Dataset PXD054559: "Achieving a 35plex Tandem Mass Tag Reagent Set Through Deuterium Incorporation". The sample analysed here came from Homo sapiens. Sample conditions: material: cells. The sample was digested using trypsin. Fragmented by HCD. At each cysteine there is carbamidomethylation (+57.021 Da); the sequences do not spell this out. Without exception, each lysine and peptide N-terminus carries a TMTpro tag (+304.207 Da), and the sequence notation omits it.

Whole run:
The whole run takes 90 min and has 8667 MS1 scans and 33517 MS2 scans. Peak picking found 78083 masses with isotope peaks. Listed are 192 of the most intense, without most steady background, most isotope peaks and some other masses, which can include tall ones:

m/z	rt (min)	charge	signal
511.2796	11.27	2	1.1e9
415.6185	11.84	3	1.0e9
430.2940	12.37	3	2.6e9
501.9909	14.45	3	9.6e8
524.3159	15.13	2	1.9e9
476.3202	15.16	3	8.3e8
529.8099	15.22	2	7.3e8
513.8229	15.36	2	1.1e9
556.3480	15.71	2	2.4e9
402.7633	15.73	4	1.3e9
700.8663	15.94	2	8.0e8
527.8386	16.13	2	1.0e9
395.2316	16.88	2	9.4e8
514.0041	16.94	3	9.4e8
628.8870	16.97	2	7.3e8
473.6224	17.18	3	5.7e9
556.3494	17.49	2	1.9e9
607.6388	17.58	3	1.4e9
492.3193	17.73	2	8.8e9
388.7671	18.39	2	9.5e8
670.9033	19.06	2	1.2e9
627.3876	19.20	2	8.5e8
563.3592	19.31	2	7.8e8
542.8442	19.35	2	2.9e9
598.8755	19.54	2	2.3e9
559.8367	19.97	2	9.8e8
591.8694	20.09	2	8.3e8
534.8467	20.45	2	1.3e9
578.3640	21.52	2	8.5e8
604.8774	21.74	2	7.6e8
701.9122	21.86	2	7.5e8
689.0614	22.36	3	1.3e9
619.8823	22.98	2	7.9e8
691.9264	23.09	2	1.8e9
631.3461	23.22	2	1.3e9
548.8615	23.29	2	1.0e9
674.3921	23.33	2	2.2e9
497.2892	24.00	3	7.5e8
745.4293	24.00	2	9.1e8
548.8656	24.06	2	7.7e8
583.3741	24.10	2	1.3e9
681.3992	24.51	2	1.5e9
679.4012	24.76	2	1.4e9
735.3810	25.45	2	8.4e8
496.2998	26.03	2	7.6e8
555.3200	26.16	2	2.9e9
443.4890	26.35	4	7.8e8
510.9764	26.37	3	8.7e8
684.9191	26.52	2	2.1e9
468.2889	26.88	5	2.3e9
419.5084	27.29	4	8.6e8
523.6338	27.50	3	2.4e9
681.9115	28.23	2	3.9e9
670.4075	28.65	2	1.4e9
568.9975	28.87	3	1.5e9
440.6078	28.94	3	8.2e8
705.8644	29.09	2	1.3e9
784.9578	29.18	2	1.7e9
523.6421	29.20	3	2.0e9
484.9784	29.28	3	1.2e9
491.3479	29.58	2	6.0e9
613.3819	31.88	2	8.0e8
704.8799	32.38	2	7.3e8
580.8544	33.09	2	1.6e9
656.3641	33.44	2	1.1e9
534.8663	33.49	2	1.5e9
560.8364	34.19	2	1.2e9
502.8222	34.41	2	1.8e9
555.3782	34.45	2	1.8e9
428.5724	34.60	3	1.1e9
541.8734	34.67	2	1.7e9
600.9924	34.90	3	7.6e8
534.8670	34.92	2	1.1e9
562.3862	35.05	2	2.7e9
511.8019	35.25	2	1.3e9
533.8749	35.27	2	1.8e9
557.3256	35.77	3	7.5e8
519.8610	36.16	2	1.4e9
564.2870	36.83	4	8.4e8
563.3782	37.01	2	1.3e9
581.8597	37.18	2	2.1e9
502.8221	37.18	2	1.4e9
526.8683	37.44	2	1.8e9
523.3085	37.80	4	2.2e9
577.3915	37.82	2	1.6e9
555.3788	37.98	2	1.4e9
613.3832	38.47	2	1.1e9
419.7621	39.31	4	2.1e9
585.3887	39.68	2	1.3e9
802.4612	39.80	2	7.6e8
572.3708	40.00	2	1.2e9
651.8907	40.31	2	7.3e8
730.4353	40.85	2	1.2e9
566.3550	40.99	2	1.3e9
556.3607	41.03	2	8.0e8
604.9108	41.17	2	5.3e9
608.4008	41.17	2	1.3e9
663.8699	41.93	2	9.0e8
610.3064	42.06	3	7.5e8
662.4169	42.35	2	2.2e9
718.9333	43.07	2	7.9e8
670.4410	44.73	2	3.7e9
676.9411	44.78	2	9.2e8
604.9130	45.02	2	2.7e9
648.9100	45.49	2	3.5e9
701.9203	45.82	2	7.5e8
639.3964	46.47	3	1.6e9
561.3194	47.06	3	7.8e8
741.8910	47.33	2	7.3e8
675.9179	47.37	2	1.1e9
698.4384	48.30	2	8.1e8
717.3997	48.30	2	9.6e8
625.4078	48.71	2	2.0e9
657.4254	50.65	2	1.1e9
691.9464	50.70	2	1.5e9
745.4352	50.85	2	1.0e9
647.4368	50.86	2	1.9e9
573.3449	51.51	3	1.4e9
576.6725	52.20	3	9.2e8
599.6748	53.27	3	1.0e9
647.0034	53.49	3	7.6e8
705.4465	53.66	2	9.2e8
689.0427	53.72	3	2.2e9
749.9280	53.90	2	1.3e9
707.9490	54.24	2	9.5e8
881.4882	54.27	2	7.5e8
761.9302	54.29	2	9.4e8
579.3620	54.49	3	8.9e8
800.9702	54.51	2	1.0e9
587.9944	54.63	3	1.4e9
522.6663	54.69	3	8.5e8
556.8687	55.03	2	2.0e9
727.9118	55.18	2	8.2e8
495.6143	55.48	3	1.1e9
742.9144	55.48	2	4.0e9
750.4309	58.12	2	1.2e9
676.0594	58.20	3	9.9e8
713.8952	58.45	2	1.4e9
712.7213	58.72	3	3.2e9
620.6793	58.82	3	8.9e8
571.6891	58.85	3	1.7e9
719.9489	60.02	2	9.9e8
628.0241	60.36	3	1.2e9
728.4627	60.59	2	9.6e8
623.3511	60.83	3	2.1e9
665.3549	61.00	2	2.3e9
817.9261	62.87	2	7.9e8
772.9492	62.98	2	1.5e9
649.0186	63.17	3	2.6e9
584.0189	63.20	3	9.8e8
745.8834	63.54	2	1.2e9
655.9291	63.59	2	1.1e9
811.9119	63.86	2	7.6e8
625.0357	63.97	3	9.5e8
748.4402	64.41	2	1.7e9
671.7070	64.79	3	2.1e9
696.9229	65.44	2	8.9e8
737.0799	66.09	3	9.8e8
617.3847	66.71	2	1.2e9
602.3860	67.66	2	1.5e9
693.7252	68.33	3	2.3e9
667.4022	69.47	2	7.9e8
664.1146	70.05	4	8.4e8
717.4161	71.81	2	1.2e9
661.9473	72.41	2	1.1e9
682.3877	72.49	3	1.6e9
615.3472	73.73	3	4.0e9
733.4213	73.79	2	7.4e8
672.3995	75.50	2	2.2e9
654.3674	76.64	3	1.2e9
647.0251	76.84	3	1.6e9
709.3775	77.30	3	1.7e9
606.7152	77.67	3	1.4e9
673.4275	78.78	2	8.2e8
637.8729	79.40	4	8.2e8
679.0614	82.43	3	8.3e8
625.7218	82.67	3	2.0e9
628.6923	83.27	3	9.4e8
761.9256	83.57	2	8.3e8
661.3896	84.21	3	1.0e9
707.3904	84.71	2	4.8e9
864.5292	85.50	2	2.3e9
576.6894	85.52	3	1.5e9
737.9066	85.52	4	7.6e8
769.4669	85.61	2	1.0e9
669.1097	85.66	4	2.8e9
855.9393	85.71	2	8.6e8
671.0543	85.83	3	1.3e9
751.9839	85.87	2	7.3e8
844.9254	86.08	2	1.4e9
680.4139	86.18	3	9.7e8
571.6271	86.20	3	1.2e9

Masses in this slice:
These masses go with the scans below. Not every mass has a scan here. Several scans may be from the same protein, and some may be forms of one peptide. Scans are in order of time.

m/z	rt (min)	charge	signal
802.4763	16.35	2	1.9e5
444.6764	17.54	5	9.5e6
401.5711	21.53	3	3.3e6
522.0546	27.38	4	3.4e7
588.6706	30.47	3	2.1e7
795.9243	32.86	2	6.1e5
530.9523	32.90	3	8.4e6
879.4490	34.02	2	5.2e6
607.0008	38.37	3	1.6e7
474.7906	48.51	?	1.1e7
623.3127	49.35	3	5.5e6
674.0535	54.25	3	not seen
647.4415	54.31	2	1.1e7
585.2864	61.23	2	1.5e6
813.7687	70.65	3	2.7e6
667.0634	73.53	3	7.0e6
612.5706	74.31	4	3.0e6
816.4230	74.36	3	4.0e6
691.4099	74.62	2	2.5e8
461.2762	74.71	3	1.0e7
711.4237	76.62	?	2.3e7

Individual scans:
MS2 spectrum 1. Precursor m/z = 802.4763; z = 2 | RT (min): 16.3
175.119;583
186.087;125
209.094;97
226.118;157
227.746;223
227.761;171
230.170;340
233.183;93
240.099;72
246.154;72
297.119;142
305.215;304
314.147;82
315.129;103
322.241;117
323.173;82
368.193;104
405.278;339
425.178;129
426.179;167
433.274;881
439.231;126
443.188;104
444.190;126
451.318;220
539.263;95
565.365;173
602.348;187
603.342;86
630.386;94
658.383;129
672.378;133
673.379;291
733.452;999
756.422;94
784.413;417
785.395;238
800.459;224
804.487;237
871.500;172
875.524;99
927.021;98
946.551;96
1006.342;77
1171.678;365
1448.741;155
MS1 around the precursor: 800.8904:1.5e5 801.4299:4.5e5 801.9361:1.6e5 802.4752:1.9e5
Peptide candidates:
- QPGAAAAPAGGK (confidence 99%)
Fragment matches: 186.087 (internal AGG), 226.118 (internal PGA), 305.215 (cleaved tag), 368.193 (internal PGAAA), 405.278 (a1), 433.274 (b1), 439.231 (internal PGAAAA), 451.318 (y1), 565.365 (y3), 630.386 (a4), 658.383 (b4), 733.452 (y5), 800.459 (b6), 804.487 (y6), 871.500 (b7), 875.524 (y7), 946.551 (y8), 1171.678 (y11)

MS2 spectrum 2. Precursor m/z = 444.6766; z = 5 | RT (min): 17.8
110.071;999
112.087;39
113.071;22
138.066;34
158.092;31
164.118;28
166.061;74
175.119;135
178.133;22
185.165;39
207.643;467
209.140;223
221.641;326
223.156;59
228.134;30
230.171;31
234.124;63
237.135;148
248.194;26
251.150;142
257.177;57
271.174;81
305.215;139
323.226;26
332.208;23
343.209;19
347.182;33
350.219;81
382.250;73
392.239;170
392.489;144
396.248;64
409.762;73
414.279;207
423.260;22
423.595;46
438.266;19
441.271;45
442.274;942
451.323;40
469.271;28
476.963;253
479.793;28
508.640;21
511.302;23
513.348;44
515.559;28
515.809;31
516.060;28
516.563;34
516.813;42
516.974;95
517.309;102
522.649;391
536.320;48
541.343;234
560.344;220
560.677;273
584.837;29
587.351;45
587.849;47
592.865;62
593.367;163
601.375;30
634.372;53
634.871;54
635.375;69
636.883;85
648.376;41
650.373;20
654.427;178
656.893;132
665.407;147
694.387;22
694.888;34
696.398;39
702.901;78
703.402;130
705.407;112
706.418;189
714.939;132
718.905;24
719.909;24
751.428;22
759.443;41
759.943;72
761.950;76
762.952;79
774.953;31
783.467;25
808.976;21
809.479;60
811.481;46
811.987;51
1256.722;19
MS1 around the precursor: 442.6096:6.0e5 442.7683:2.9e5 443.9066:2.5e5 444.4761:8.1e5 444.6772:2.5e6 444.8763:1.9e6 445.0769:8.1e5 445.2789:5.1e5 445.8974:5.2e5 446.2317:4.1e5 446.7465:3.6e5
Peptide candidates:
- HVLHVQLNRPNKR (confidence 99%)
Fragment matches: 110.071 (imm H), 112.087 (imm R-NH3), 158.092 (y1-NH3), 175.119 (y1), 209.140 (internal HV-CO), 221.641 (b1^2+), 223.156 (internal LH-CO), 228.134 (internal VQ), 237.135 (internal HV), 251.150 (internal LH), 271.174 (b2^2+), 305.215 (cleaved tag), 350.219 (internal VLH), 396.248 (b4^2+), 409.762 (y4^2+), 414.279 (a1), 441.271 (parent-NH3^5+), 442.274 (b1), 476.963 (y9^3+), 513.348 (a2), 522.649 (y10^3+), 536.320 (y6-NH3^2+), 541.343 (b2), 560.344 (y11^3+), 560.677 (y11^3+ 13C), 592.865 (y7-NH3^2+), 593.367 (y12^3+), 601.375 (y7^2+), 654.427 (b3), 656.893 (y8-NH3^2+), 665.407 (y8^2+), 714.939 (y9^2+), 774.953 (y10-NH3^2+), 783.467 (y10^2+)

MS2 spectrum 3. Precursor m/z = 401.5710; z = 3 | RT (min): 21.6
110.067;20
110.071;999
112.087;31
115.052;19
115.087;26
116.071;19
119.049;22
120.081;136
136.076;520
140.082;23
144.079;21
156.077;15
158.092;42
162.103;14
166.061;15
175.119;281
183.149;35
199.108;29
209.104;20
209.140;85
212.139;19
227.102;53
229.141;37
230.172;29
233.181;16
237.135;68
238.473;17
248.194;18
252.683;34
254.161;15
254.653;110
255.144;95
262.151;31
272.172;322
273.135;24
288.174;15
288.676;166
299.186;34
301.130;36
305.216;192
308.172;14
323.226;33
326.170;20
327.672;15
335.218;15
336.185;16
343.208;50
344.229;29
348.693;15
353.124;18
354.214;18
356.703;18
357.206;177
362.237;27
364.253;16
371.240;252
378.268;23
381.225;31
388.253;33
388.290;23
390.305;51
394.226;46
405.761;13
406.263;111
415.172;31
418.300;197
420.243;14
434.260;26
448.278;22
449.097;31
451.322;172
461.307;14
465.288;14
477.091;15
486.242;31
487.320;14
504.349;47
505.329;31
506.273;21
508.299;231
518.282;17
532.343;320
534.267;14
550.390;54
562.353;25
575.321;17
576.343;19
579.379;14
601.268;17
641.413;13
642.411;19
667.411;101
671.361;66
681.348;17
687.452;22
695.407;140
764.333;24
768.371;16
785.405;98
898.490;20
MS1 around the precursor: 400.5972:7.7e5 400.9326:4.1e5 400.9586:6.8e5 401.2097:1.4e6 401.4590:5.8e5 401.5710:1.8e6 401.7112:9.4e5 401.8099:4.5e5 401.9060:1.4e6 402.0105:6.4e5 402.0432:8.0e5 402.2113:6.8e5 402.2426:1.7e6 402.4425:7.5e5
Peptide candidates:
- LNYHVPR (confidence 99%)
Fragment matches: 110.071 (imm H), 112.087 (imm R-NH3), 136.076 (imm Y), 158.092 (y1-NH3), 175.119 (y1), 209.140 (internal HV-CO), 237.135 (internal HV), 254.161 (y2-H2O), 254.653 (y4^2+), 255.144 (y2-NH3), 272.172 (y2), 273.135 (internal YH-CO), 301.130 (internal YH), 305.216 (cleaved tag), 327.672 (y5-NH3^2+), 336.185 (y5^2+), 354.214 (y3-NH3), 371.240 (y3), 390.305 (a1), 415.172 (internal NYH), 418.300 (b1), 504.349 (a2), 508.299 (y4), 532.343 (b2), 667.411 (a3), 671.361 (y5), 695.407 (b3), 785.405 (y6)

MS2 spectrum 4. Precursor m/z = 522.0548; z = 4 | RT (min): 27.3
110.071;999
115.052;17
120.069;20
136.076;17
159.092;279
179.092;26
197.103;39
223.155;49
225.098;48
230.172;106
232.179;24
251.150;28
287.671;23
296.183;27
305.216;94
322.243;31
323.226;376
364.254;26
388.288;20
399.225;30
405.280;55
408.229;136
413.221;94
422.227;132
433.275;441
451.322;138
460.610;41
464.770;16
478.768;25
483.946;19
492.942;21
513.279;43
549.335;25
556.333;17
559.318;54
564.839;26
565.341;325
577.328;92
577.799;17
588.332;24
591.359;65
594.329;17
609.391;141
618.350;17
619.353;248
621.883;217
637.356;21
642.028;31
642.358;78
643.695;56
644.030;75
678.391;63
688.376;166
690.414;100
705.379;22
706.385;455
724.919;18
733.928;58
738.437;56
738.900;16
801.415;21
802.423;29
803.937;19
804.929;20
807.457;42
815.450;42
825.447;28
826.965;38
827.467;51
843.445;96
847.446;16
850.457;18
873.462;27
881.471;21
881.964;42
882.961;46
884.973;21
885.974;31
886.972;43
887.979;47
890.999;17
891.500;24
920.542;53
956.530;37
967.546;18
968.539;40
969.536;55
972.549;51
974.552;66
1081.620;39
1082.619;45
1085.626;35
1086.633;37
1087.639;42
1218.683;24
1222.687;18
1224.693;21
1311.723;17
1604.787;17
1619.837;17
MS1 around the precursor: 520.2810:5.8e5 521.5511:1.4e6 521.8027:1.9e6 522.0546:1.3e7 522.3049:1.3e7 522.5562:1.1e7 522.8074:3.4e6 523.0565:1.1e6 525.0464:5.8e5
Peptide candidates: no peptide assigned

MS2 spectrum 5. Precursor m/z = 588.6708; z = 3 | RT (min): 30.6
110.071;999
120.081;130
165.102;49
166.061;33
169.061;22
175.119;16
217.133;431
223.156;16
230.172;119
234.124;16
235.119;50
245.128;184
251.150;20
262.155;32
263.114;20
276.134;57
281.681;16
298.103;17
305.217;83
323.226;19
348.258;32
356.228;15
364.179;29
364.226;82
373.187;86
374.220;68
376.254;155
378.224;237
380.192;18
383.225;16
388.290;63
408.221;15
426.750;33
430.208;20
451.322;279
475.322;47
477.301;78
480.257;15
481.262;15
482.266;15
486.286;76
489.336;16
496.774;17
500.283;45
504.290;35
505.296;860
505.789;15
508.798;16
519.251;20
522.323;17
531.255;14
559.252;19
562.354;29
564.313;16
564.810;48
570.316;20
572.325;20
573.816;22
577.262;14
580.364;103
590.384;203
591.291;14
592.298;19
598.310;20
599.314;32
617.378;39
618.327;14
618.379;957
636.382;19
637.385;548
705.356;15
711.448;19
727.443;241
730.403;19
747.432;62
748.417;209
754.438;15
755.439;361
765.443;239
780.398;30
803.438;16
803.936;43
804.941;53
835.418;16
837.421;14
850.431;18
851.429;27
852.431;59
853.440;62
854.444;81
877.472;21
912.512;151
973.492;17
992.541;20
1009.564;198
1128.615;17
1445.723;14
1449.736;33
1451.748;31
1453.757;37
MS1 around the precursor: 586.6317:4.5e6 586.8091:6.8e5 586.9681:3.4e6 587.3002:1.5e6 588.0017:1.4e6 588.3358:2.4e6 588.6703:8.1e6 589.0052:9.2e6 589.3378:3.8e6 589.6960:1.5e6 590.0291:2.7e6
Peptide candidates:
- AEIHPFQGEK (confidence 99%)
Fragment matches: 110.071 (imm H), 120.081 (imm F), 217.133 (internal PF-CO), 223.156 (internal IH-CO), 235.119 (internal HP), 245.128 (internal PF), 251.150 (internal IH), 276.134 (internal FQ), 281.681 (y2-H2O^2+), 305.217 (cleaved tag), 348.258 (a1), 373.187 (internal PFQ), 374.220 (y4-H2O^2+), 376.254 (b1), 378.224 (b4^2+), 380.192 (internal EIH), 383.225 (y4^2+), 426.750 (b5^2+), 430.208 (internal PFQG), 451.322 (y1), 477.301 (a2), 496.774 (y6-NH3^2+), 500.283 (b6^2+), 505.296 (b2), 559.252 (internal PFQGE), 562.354 (y2-H2O), 564.313 (b7^2+), 564.810 (y7-H2O^2+), 573.816 (y7^2+), 580.364 (y2), 590.384 (a3), 618.379 (b3), 637.385 (y3), 727.443 (a4), 747.432 (y4-H2O), 748.417 (y4-NH3), 755.439 (b4), 765.443 (y4), 912.512 (y5), 992.541 (y6-NH3), 1009.564 (y6), 1128.615 (y7-H2O)

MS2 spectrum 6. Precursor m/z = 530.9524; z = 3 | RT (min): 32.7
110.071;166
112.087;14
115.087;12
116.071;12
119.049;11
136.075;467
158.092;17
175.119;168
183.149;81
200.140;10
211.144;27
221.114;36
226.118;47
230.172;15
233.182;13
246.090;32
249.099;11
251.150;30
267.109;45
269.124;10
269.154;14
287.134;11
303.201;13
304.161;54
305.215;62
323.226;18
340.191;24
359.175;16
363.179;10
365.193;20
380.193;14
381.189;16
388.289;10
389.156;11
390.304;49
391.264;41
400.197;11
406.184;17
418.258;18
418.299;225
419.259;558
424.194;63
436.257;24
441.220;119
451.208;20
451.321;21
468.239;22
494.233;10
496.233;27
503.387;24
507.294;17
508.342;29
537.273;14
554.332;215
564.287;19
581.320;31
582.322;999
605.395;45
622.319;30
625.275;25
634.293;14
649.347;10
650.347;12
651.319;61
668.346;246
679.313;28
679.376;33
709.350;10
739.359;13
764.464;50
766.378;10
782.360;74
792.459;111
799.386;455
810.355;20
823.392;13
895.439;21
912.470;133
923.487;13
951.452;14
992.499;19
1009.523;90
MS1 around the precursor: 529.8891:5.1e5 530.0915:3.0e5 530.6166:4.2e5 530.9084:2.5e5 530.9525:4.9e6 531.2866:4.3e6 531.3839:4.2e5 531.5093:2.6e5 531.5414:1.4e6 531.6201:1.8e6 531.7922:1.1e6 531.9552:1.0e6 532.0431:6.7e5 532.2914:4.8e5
Peptide candidates:
- NYPIMNLHER (confidence 99%)
Fragment matches: 110.071 (imm H), 112.087 (imm R-NH3), 136.075 (imm Y), 158.092 (y1-NH3), 175.119 (y1), 183.149 (internal PI-CO), 211.144 (internal PI), 221.114 (y3^2+), 246.090 (internal MN), 249.099 (internal HE-H2O), 251.150 (internal LH), 267.109 (internal HE), 287.134 (y2-NH3), 304.161 (y2), 305.215 (cleaved tag), 359.175 (internal IMN), 365.193 (internal NLH), 380.193 (internal LHE), 391.264 (a1), 400.197 (y6^2+), 419.259 (b1), 424.194 (y3-NH3), 441.220 (y3), 494.233 (internal NLHE), 496.233 (internal MNLH), 537.273 (y4-NH3), 582.322 (b2), 651.319 (y5-NH3), 668.346 (y5), 679.376 (b3), 764.464 (a4), 782.360 (y6-NH3), 792.459 (b4), 799.386 (y6), 895.439 (y7-NH3), 912.470 (y7), 992.499 (y8-NH3), 1009.523 (y8)

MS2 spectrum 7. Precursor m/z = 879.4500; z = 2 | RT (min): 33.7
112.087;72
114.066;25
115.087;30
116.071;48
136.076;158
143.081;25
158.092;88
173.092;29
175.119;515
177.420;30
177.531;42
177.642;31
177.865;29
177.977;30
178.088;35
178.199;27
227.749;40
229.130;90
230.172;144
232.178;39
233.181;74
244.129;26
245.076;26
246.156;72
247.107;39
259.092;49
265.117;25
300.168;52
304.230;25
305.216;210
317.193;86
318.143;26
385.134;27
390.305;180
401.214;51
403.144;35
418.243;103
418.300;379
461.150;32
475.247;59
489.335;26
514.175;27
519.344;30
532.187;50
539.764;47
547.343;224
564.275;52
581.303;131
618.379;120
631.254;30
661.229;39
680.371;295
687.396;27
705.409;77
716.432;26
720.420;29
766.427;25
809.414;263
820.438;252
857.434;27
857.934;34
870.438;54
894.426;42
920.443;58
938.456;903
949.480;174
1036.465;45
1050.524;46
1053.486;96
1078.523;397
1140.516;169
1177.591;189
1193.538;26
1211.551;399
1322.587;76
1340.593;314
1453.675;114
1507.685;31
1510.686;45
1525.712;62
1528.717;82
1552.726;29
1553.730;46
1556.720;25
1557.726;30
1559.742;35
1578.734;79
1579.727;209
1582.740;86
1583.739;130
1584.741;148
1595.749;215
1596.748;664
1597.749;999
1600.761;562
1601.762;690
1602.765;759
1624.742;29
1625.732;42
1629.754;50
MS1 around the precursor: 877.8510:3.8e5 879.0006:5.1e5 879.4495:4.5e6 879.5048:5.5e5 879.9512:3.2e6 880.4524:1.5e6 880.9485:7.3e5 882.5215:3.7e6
Peptide candidates:
- LEASDEEVYTAAR (confidence 99%)
Fragment matches: 112.087 (imm R-NH3), 115.087 (internal AA-CO), 136.076 (imm Y), 143.081 (internal AA), 158.092 (y1-NH3), 173.092 (internal TA), 175.119 (y1), 229.130 (y2-NH3), 244.129 (internal TAA), 245.076 (internal DE), 246.156 (y2), 247.107 (internal YT-H2O), 259.092 (internal EE), 265.117 (internal YT), 300.168 (y3-NH3), 305.216 (cleaved tag), 317.193 (y3), 390.305 (a1), 401.214 (y4-NH3), 403.144 (internal EASD), 418.243 (y4), 418.300 (b1), 461.150 (internal SDEE), 519.344 (a2), 547.343 (b2), 564.275 (y5-NH3), 581.303 (y5), 618.379 (b3), 680.371 (y6), 687.396 (b4-H2O), 705.409 (b4), 809.414 (y7), 820.438 (b5), 870.438 (parent-H2O^2+), 920.443 (y8-H2O), 938.456 (y8), 949.480 (b6), 1036.465 (y9-NH3), 1050.524 (a7), 1053.486 (y9), 1078.523 (b7), 1140.516 (y10), 1177.591 (b8), 1193.538 (y11-H2O), 1211.551 (y11), 1322.587 (y12-H2O), 1340.593 (y12)

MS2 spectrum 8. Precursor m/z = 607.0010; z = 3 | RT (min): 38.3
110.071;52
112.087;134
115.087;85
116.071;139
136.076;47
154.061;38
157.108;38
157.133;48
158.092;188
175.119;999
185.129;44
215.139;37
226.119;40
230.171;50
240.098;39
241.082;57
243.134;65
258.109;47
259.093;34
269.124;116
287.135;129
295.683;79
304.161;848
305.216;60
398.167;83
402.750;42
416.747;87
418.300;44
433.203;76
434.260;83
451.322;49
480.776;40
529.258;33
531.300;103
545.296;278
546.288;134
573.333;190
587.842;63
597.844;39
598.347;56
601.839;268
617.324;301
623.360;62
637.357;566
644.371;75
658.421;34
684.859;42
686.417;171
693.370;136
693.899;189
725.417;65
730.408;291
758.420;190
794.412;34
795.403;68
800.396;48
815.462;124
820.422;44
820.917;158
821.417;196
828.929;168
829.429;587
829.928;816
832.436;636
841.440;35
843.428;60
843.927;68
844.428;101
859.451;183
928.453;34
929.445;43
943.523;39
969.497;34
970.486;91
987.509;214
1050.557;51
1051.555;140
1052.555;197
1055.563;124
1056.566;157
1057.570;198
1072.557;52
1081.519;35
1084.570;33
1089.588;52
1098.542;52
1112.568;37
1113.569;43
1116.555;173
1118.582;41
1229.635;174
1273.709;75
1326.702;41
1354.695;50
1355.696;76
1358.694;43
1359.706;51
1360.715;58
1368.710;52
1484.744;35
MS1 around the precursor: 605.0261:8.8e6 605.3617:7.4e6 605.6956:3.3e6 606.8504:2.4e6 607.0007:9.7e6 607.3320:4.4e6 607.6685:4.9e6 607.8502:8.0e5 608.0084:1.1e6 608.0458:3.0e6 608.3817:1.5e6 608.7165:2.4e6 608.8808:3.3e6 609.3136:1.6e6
Peptide candidates:
- ERLEQELALEER (confidence 99%)
Fragment matches: 112.087 (imm R-NH3), 157.108 (y1-H2O), 157.133 (internal LA-CO), 158.092 (y1-NH3), 175.119 (y1), 185.129 (internal LA), 215.139 (internal LE-CO), 240.098 (internal EQ-H2O), 241.082 (internal EE-H2O), 243.134 (internal LE), 258.109 (internal EQ), 259.093 (internal EE), 287.135 (y2-NH3), 295.683 (b2^2+), 304.161 (y2), 305.216 (cleaved tag), 416.747 (b4^2+), 433.203 (y3), 434.260 (b1), 480.776 (b5^2+), 529.258 (y4-NH3), 545.296 (b6^2+), 546.288 (y4), 573.333 (b2-NH3), 601.839 (b7^2+), 617.324 (y5), 637.357 (b8^2+), 684.859 (y11-NH3^2+), 686.417 (b3-NH3), 693.370 (y11^2+), 693.899 (b9^2+), 730.408 (y6), 758.420 (b10^2+), 815.462 (b4-NH3), 841.440 (y7-H2O), 859.451 (y7), 943.523 (b5-NH3), 969.497 (y8-H2O), 970.486 (y8-NH3), 987.509 (y8), 1072.557 (b6-NH3), 1089.588 (b6), 1098.542 (y9-H2O), 1116.555 (y9), 1229.635 (y10), 1273.709 (b8), 1368.710 (y11-NH3)

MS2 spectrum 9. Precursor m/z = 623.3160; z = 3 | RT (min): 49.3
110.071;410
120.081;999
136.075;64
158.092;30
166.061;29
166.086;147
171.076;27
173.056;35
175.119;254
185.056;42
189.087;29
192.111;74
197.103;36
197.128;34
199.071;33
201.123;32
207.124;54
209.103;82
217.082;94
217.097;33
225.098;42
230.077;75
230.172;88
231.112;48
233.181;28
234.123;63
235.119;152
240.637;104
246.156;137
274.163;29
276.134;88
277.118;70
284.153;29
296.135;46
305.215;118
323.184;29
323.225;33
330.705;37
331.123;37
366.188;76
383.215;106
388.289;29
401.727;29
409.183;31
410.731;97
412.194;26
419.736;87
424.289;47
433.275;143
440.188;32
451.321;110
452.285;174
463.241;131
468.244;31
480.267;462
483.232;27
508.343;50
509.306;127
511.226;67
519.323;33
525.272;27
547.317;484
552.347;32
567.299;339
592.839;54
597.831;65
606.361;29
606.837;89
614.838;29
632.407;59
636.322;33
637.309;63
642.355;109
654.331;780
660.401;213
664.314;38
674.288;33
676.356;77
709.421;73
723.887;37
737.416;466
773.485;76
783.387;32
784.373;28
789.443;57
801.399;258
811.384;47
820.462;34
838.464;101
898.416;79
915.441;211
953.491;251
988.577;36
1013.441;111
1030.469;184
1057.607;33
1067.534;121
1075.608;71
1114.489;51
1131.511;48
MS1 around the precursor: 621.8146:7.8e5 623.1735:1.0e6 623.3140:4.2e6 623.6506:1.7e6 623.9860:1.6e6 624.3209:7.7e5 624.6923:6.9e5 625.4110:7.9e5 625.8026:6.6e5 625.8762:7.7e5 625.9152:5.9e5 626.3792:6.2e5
Peptide candidates:
- FGDLTDNFSSPHAR (confidence 99%)
Fragment matches: 110.071 (imm H), 120.081 (imm F), 158.092 (y1-NH3), 173.056 (internal GD), 175.119 (y1), 189.087 (internal TD-CO), 192.111 (y3^2+), 199.071 (internal TD-H2O), 207.124 (internal PH-CO), 209.103 (internal HA), 217.082 (internal TD), 230.077 (internal DN), 235.119 (internal PH), 240.637 (y4^2+), 246.156 (y2), 284.153 (y5^2+), 305.215 (cleaved tag), 331.123 (internal TDN), 366.188 (y3-NH3), 383.215 (y3), 409.183 (internal SSPH), 424.289 (a1), 452.285 (b1), 463.241 (y4-NH3), 480.267 (y4), 509.306 (b2), 567.299 (y5), 636.322 (y6-H2O), 637.309 (y6-NH3), 654.331 (y6), 709.421 (a4), 737.416 (b4), 783.387 (y7-H2O), 784.373 (y7-NH3), 801.399 (y7), 838.464 (b5), 898.416 (y8-NH3), 915.441 (y8), 953.491 (b6), 1013.441 (y9-NH3), 1030.469 (y9), 1067.534 (b7), 1114.489 (y10-NH3), 1131.511 (y10)

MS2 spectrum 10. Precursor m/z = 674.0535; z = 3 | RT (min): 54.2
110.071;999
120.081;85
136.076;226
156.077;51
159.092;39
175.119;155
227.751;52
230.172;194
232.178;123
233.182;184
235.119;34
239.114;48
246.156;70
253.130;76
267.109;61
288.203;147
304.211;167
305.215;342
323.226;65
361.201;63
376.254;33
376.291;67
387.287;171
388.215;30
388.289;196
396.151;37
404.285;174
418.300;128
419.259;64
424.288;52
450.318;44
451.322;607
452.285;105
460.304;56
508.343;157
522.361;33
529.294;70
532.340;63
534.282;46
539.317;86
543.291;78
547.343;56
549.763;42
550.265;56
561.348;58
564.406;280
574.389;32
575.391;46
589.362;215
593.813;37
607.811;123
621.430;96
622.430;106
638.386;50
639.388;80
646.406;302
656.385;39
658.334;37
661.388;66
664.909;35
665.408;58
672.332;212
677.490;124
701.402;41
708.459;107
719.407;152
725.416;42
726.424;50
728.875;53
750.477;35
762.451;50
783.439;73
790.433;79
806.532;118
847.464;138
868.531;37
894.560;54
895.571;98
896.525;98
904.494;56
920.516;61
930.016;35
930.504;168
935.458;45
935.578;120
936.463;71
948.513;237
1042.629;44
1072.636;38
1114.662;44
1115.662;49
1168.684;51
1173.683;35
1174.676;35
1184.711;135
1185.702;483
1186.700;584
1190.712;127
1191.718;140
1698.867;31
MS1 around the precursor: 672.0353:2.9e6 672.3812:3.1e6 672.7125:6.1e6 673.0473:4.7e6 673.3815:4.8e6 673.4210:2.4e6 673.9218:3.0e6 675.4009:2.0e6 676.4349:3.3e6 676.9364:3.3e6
Peptide candidates:
- VWEAGTHEELLK (confidence 99%)
Fragment matches: 110.071 (imm H), 159.092 (imm W), 305.215 (cleaved tag), 376.291 (a1), 396.151 (internal HEE), 404.285 (b1), 451.322 (y1), 534.282 (b7-H2O^2+), 543.291 (b7^2+), 564.406 (y2), 607.811 (b8^2+), 672.332 (b9^2+), 677.490 (y3), 701.402 (b3-H2O), 719.407 (b3), 728.875 (b10^2+), 806.532 (y4), 847.464 (b5), 920.516 (a6), 930.504 (b6-H2O), 935.578 (y5), 948.513 (b6), 1072.636 (y6), 1173.683 (y7)

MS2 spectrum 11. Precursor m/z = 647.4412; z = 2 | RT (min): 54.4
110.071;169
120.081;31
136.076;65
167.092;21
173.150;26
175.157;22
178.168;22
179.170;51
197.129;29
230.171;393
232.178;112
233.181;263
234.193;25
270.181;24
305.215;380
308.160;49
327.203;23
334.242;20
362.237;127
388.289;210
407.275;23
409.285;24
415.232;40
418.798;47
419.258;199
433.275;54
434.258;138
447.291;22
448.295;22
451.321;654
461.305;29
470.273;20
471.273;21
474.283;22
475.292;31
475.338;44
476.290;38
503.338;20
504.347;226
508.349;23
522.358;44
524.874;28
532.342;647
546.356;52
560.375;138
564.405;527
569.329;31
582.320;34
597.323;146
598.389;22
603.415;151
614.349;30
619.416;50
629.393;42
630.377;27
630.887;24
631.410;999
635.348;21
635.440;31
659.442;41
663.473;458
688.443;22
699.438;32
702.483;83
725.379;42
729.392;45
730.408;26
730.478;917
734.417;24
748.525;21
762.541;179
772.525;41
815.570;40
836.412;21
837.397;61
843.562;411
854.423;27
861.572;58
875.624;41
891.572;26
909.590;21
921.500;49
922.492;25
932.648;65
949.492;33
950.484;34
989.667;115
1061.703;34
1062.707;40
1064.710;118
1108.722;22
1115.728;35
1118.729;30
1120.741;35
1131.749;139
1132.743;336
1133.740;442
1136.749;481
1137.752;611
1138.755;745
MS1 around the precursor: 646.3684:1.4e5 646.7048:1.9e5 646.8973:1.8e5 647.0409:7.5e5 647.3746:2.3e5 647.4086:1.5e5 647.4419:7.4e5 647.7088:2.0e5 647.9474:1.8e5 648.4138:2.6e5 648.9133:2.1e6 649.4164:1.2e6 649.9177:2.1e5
Peptide candidates:
- GGLVVLK (confidence 98%)
Fragment matches: 270.181 (internal GLV), 305.215 (cleaved tag), 334.242 (a1), 362.237 (b1), 419.258 (b2), 451.321 (y1), 504.347 (a3), 532.342 (b3), 564.405 (y2), 603.415 (a4), 631.410 (b4), 663.473 (y3), 702.483 (a5), 730.478 (b5), 762.541 (y4), 815.570 (a6), 843.562 (b6), 875.624 (y5), 932.648 (y6)

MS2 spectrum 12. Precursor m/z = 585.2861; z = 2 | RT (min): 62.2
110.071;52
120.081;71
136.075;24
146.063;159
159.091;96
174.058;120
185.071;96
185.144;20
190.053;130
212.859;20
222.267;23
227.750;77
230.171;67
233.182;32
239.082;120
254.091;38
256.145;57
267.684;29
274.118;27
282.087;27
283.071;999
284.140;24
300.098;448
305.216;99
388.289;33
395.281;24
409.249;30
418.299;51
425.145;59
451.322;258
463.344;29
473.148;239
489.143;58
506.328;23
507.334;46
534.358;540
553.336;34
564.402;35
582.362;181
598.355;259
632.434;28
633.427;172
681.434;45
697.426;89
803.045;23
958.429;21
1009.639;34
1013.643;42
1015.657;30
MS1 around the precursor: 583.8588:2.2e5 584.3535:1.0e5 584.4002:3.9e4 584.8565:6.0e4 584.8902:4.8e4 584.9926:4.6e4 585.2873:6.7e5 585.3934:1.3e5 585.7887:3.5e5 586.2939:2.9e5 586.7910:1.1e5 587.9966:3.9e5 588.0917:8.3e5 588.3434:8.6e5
Peptide candidates: no confident match

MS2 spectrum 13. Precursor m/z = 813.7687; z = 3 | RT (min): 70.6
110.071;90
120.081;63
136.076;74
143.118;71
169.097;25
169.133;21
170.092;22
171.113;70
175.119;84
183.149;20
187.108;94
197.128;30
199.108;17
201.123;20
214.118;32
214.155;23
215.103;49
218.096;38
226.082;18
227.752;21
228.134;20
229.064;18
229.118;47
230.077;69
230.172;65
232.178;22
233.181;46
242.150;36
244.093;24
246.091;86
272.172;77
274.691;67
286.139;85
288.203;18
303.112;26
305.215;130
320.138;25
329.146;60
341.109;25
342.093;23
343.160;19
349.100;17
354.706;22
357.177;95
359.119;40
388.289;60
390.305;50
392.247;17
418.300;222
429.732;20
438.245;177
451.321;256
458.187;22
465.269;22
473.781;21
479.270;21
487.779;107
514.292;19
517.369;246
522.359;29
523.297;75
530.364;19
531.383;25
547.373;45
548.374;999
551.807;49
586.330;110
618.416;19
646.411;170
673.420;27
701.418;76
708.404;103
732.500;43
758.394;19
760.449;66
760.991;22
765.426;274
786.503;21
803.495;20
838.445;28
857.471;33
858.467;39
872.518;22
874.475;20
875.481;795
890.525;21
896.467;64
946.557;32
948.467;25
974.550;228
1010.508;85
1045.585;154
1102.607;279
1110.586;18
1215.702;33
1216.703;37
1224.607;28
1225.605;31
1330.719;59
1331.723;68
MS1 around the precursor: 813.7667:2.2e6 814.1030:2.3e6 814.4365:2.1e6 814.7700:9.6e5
Peptide candidates:
- LVENDVAGIDVNMGCPK (confidence 99%)
Fragment matches: 143.118 (internal VA-CO), 171.113 (internal VA), 187.108 (internal DV-CO), 201.123 (internal VE-CO), 214.118 (internal VN), 215.103 (internal DV), 218.096 (internal NM-CO), 226.082 (internal EN-H2O), 228.134 (internal VAG), 229.118 (internal VE), 230.077 (internal ND), 242.150 (internal AGI), 244.093 (internal EN), 246.091 (internal NM), 274.691 (y2^2+), 286.139 (internal DVA), 303.112 (internal NMG), 305.215 (cleaved tag), 329.146 (internal NDV), 341.109 (internal END-H2O), 343.160 (internal VEN), 349.100 (internal MGC), 354.706 (y3^2+), 357.177 (internal AGID), 359.119 (internal END), 390.305 (a1), 418.300 (b1), 451.321 (y1), 458.187 (internal VEND), 517.369 (b2), 530.364 (y2-H2O), 548.374 (y2), 618.416 (a3), 646.411 (b3), 708.404 (y3), 760.449 (b4), 765.426 (y4), 857.471 (b5-H2O), 875.481 (b5), 896.467 (y5), 946.557 (a6), 974.550 (b6), 1010.508 (y6), 1045.585 (b7), 1102.607 (b8), 1215.702 (b9), 1216.703 (b9 13C), 1224.607 (y8), 1225.605 (y8 13C), 1330.719 (b10), 1331.723 (b10 13C)

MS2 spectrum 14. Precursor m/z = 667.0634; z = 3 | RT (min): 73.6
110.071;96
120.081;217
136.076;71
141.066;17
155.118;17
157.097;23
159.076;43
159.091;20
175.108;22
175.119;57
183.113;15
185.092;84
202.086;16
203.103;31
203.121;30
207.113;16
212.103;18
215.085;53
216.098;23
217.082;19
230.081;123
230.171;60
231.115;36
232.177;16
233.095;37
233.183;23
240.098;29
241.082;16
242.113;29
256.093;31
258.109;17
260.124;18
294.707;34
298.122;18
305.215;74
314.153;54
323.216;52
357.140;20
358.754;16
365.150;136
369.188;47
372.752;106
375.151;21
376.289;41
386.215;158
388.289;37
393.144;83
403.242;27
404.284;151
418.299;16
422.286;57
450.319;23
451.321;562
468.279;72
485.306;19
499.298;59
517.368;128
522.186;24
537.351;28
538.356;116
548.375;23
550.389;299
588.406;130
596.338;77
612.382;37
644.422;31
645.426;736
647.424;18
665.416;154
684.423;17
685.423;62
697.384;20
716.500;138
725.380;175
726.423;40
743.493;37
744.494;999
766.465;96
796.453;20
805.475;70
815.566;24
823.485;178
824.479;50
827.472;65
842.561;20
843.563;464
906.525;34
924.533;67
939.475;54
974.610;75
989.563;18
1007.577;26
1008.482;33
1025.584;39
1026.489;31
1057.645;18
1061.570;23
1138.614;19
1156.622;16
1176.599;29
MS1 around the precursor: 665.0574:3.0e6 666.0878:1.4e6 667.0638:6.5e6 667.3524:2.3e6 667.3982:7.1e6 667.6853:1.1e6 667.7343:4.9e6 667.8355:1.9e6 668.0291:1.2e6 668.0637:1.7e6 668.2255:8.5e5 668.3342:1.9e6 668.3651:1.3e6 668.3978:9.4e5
Peptide candidates:
- VLAGVVMTTGTDVK (confidence 99%)
Fragment matches: 141.066 (internal TG-H2O), 157.097 (internal GV), 159.076 (internal TG), 175.108 (internal TT-CO), 185.092 (internal TT-H2O), 203.103 (internal TT), 203.121 (internal VM-CO), 215.085 (internal MT-H2O), 217.082 (internal TD), 231.115 (internal VM), 233.095 (internal MT), 242.113 (internal TTG-H2O), 260.124 (internal TTG), 305.215 (cleaved tag), 375.151 (internal TGTD), 376.289 (a1), 403.242 (y5-H2O^2+), 404.284 (b1), 451.321 (y1), 517.368 (b2), 550.389 (y2), 588.406 (b3), 645.426 (b4), 665.416 (y3), 697.384 (y11-H2O^2+), 716.500 (a5), 744.494 (b5), 766.465 (y4), 805.475 (y5-H2O), 815.566 (a6), 823.485 (y5), 843.563 (b6), 906.525 (y6-H2O), 924.533 (y6), 974.610 (b7), 1007.577 (y7-H2O), 1025.584 (y7), 1057.645 (b8-H2O), 1138.614 (y8-H2O), 1156.622 (y8)

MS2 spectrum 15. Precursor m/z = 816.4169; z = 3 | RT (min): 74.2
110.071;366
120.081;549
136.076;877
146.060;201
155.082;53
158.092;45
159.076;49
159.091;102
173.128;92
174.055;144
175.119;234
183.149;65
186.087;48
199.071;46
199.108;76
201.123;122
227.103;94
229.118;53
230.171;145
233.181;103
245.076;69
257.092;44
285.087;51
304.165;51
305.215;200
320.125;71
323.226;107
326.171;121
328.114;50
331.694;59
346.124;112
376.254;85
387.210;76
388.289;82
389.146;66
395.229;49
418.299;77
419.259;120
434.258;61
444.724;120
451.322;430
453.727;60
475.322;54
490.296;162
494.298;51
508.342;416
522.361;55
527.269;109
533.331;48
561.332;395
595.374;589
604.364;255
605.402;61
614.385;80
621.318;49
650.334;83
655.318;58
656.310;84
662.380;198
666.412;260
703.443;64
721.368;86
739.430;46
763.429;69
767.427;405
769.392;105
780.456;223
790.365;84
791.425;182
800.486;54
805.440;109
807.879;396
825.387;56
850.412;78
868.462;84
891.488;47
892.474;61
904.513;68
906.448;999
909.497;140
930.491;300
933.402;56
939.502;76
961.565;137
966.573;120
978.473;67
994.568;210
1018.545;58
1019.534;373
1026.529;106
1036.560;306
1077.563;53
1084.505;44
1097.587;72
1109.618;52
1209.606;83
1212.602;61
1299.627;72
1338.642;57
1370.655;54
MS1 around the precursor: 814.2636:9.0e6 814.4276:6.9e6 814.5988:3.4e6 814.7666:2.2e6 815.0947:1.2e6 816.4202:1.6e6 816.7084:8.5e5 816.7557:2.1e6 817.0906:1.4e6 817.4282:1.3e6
Peptide candidates:
- AVEYYFASDASAVIEHTNR (confidence 90%)
Fragment matches: 110.071 (imm H), 120.081 (imm F), 136.076 (imm Y), 158.092 (y1-NH3), 175.119 (y1), 305.215 (cleaved tag), 376.254 (b1), 475.322 (b2), 527.269 (y4), 604.364 (b3), 656.310 (y5), 739.430 (a4), 767.427 (b4), 769.392 (y6), 868.462 (y7), 930.491 (b5), 939.502 (y8), 1026.529 (y9), 1077.563 (b6), 1097.587 (y10), 1212.602 (y11), 1299.627 (y12), 1370.655 (y13)

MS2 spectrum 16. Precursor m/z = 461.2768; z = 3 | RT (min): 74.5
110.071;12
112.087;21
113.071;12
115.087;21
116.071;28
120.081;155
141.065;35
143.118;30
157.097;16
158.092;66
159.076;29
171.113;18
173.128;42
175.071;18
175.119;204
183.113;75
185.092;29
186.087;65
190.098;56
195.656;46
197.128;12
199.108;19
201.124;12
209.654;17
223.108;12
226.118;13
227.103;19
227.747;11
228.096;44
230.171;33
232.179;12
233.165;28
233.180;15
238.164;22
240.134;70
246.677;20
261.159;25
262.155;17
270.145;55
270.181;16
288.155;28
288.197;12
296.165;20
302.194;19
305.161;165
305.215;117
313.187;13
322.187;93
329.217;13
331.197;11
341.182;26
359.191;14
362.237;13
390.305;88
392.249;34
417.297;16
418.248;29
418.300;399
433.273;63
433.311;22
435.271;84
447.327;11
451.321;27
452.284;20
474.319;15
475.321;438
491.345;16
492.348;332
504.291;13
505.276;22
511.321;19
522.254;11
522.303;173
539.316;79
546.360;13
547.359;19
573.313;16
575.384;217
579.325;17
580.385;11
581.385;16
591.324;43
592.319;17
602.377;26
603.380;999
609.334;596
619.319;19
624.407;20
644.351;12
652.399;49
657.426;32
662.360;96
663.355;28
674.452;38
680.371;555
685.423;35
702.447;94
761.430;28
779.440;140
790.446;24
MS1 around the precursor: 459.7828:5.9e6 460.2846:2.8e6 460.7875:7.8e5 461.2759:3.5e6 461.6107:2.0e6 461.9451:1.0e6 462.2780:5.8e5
Peptide candidates:
- LGQVASSLFR (confidence 99%)
Fragment matches: 112.087 (imm R-NH3), 120.081 (imm F), 141.065 (internal AS-H2O), 143.118 (internal VA-CO), 158.092 (y1-NH3), 159.076 (internal AS), 171.113 (internal VA), 173.128 (internal SL-CO), 175.071 (internal SS), 175.119 (y1), 183.113 (internal SL-H2O), 186.087 (internal GQ), 201.124 (internal SL), 233.165 (internal LF-CO), 261.159 (internal LF), 270.145 (internal SSL-H2O), 288.155 (internal SSL), 296.165 (y5-H2O^2+), 305.161 (y2-NH3), 305.215 (cleaved tag), 322.187 (y2), 359.191 (internal ASSL), 390.305 (a1), 418.248 (y3-NH3), 418.300 (b1), 435.271 (y3), 447.327 (a2), 475.321 (b2), 504.291 (y4-H2O), 505.276 (y4-NH3), 522.303 (y4), 575.384 (a3), 591.324 (y5-H2O), 603.380 (b3), 609.334 (y5), 662.360 (y6-H2O), 674.452 (a4), 680.371 (y6), 685.423 (b4-NH3), 702.447 (b4), 761.430 (y7-H2O), 779.440 (y7)

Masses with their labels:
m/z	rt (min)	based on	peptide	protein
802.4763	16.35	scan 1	QPGAAAAPAGGK	HMG20B
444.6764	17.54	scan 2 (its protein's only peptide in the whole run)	HVLHVQLNRPNKR	ECH1 (rests on one peptide)
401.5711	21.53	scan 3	LNYHVPR	GFPT1
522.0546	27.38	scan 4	no label	-
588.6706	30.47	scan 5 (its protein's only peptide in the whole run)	AEIHPFQGEK	MGARP (rests on one peptide)
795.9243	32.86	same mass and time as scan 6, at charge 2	NYPIMNLHER	PCYT2
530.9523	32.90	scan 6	NYPIMNLHER	PCYT2
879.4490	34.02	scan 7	LEASDEEVYTAAR	ABCB8
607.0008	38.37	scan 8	ERLEQELALEER	HMG20B
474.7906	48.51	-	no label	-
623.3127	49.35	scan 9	FGDLTDNFSSPHAR	ADARB1
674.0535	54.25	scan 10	VWEAGTHEELLK	ABCB8
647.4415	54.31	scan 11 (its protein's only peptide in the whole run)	GGLVVLK	GALNT11 (rests on one peptide)
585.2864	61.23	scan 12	no label	-
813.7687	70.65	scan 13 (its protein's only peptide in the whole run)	LVENDVAGIDVNMGCPK	DUS2 (rests on one peptide)
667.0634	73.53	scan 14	VLAGVVMTTGTDVK	ADARB1
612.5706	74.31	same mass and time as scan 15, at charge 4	AVEYYFASDASAVIEHTNR	GFPT1
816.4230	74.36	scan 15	AVEYYFASDASAVIEHTNR	GFPT1
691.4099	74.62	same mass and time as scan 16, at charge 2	LGQVASSLFR	RBM34
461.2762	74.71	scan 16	LGQVASSLFR	RBM34
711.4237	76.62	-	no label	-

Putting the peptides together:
- Scans 1 and 8: 2 peptides of SWI/SNF-related matrix-associated actin-dependent regulator of chromatin subfamily E member 1-related (HMG20B, Q9P0W2). These scans cover residues 7-18 and 232-243 of its 317 residues.
- Scans 3 and 15: 2 peptides of Glutamine--fructose-6-phosphate aminotransferase [isomerizing] 1 (GFPT1, Q06210). These scans cover residues 8-14 and 272-290 of its 699 residues.
- Scans 7 and 10: 2 peptides of Mitochondrial potassium channel ATP-binding subunit (ABCB8, Q9NUT2). These scans cover residues 574-586 and 687-698 of its 735 residues.
- Scans 9 and 14: 2 peptides of Double-stranded RNA-specific editase 1 (ADARB1, P78563). These scans cover residues 335-348 and 351-364 of its 741 residues.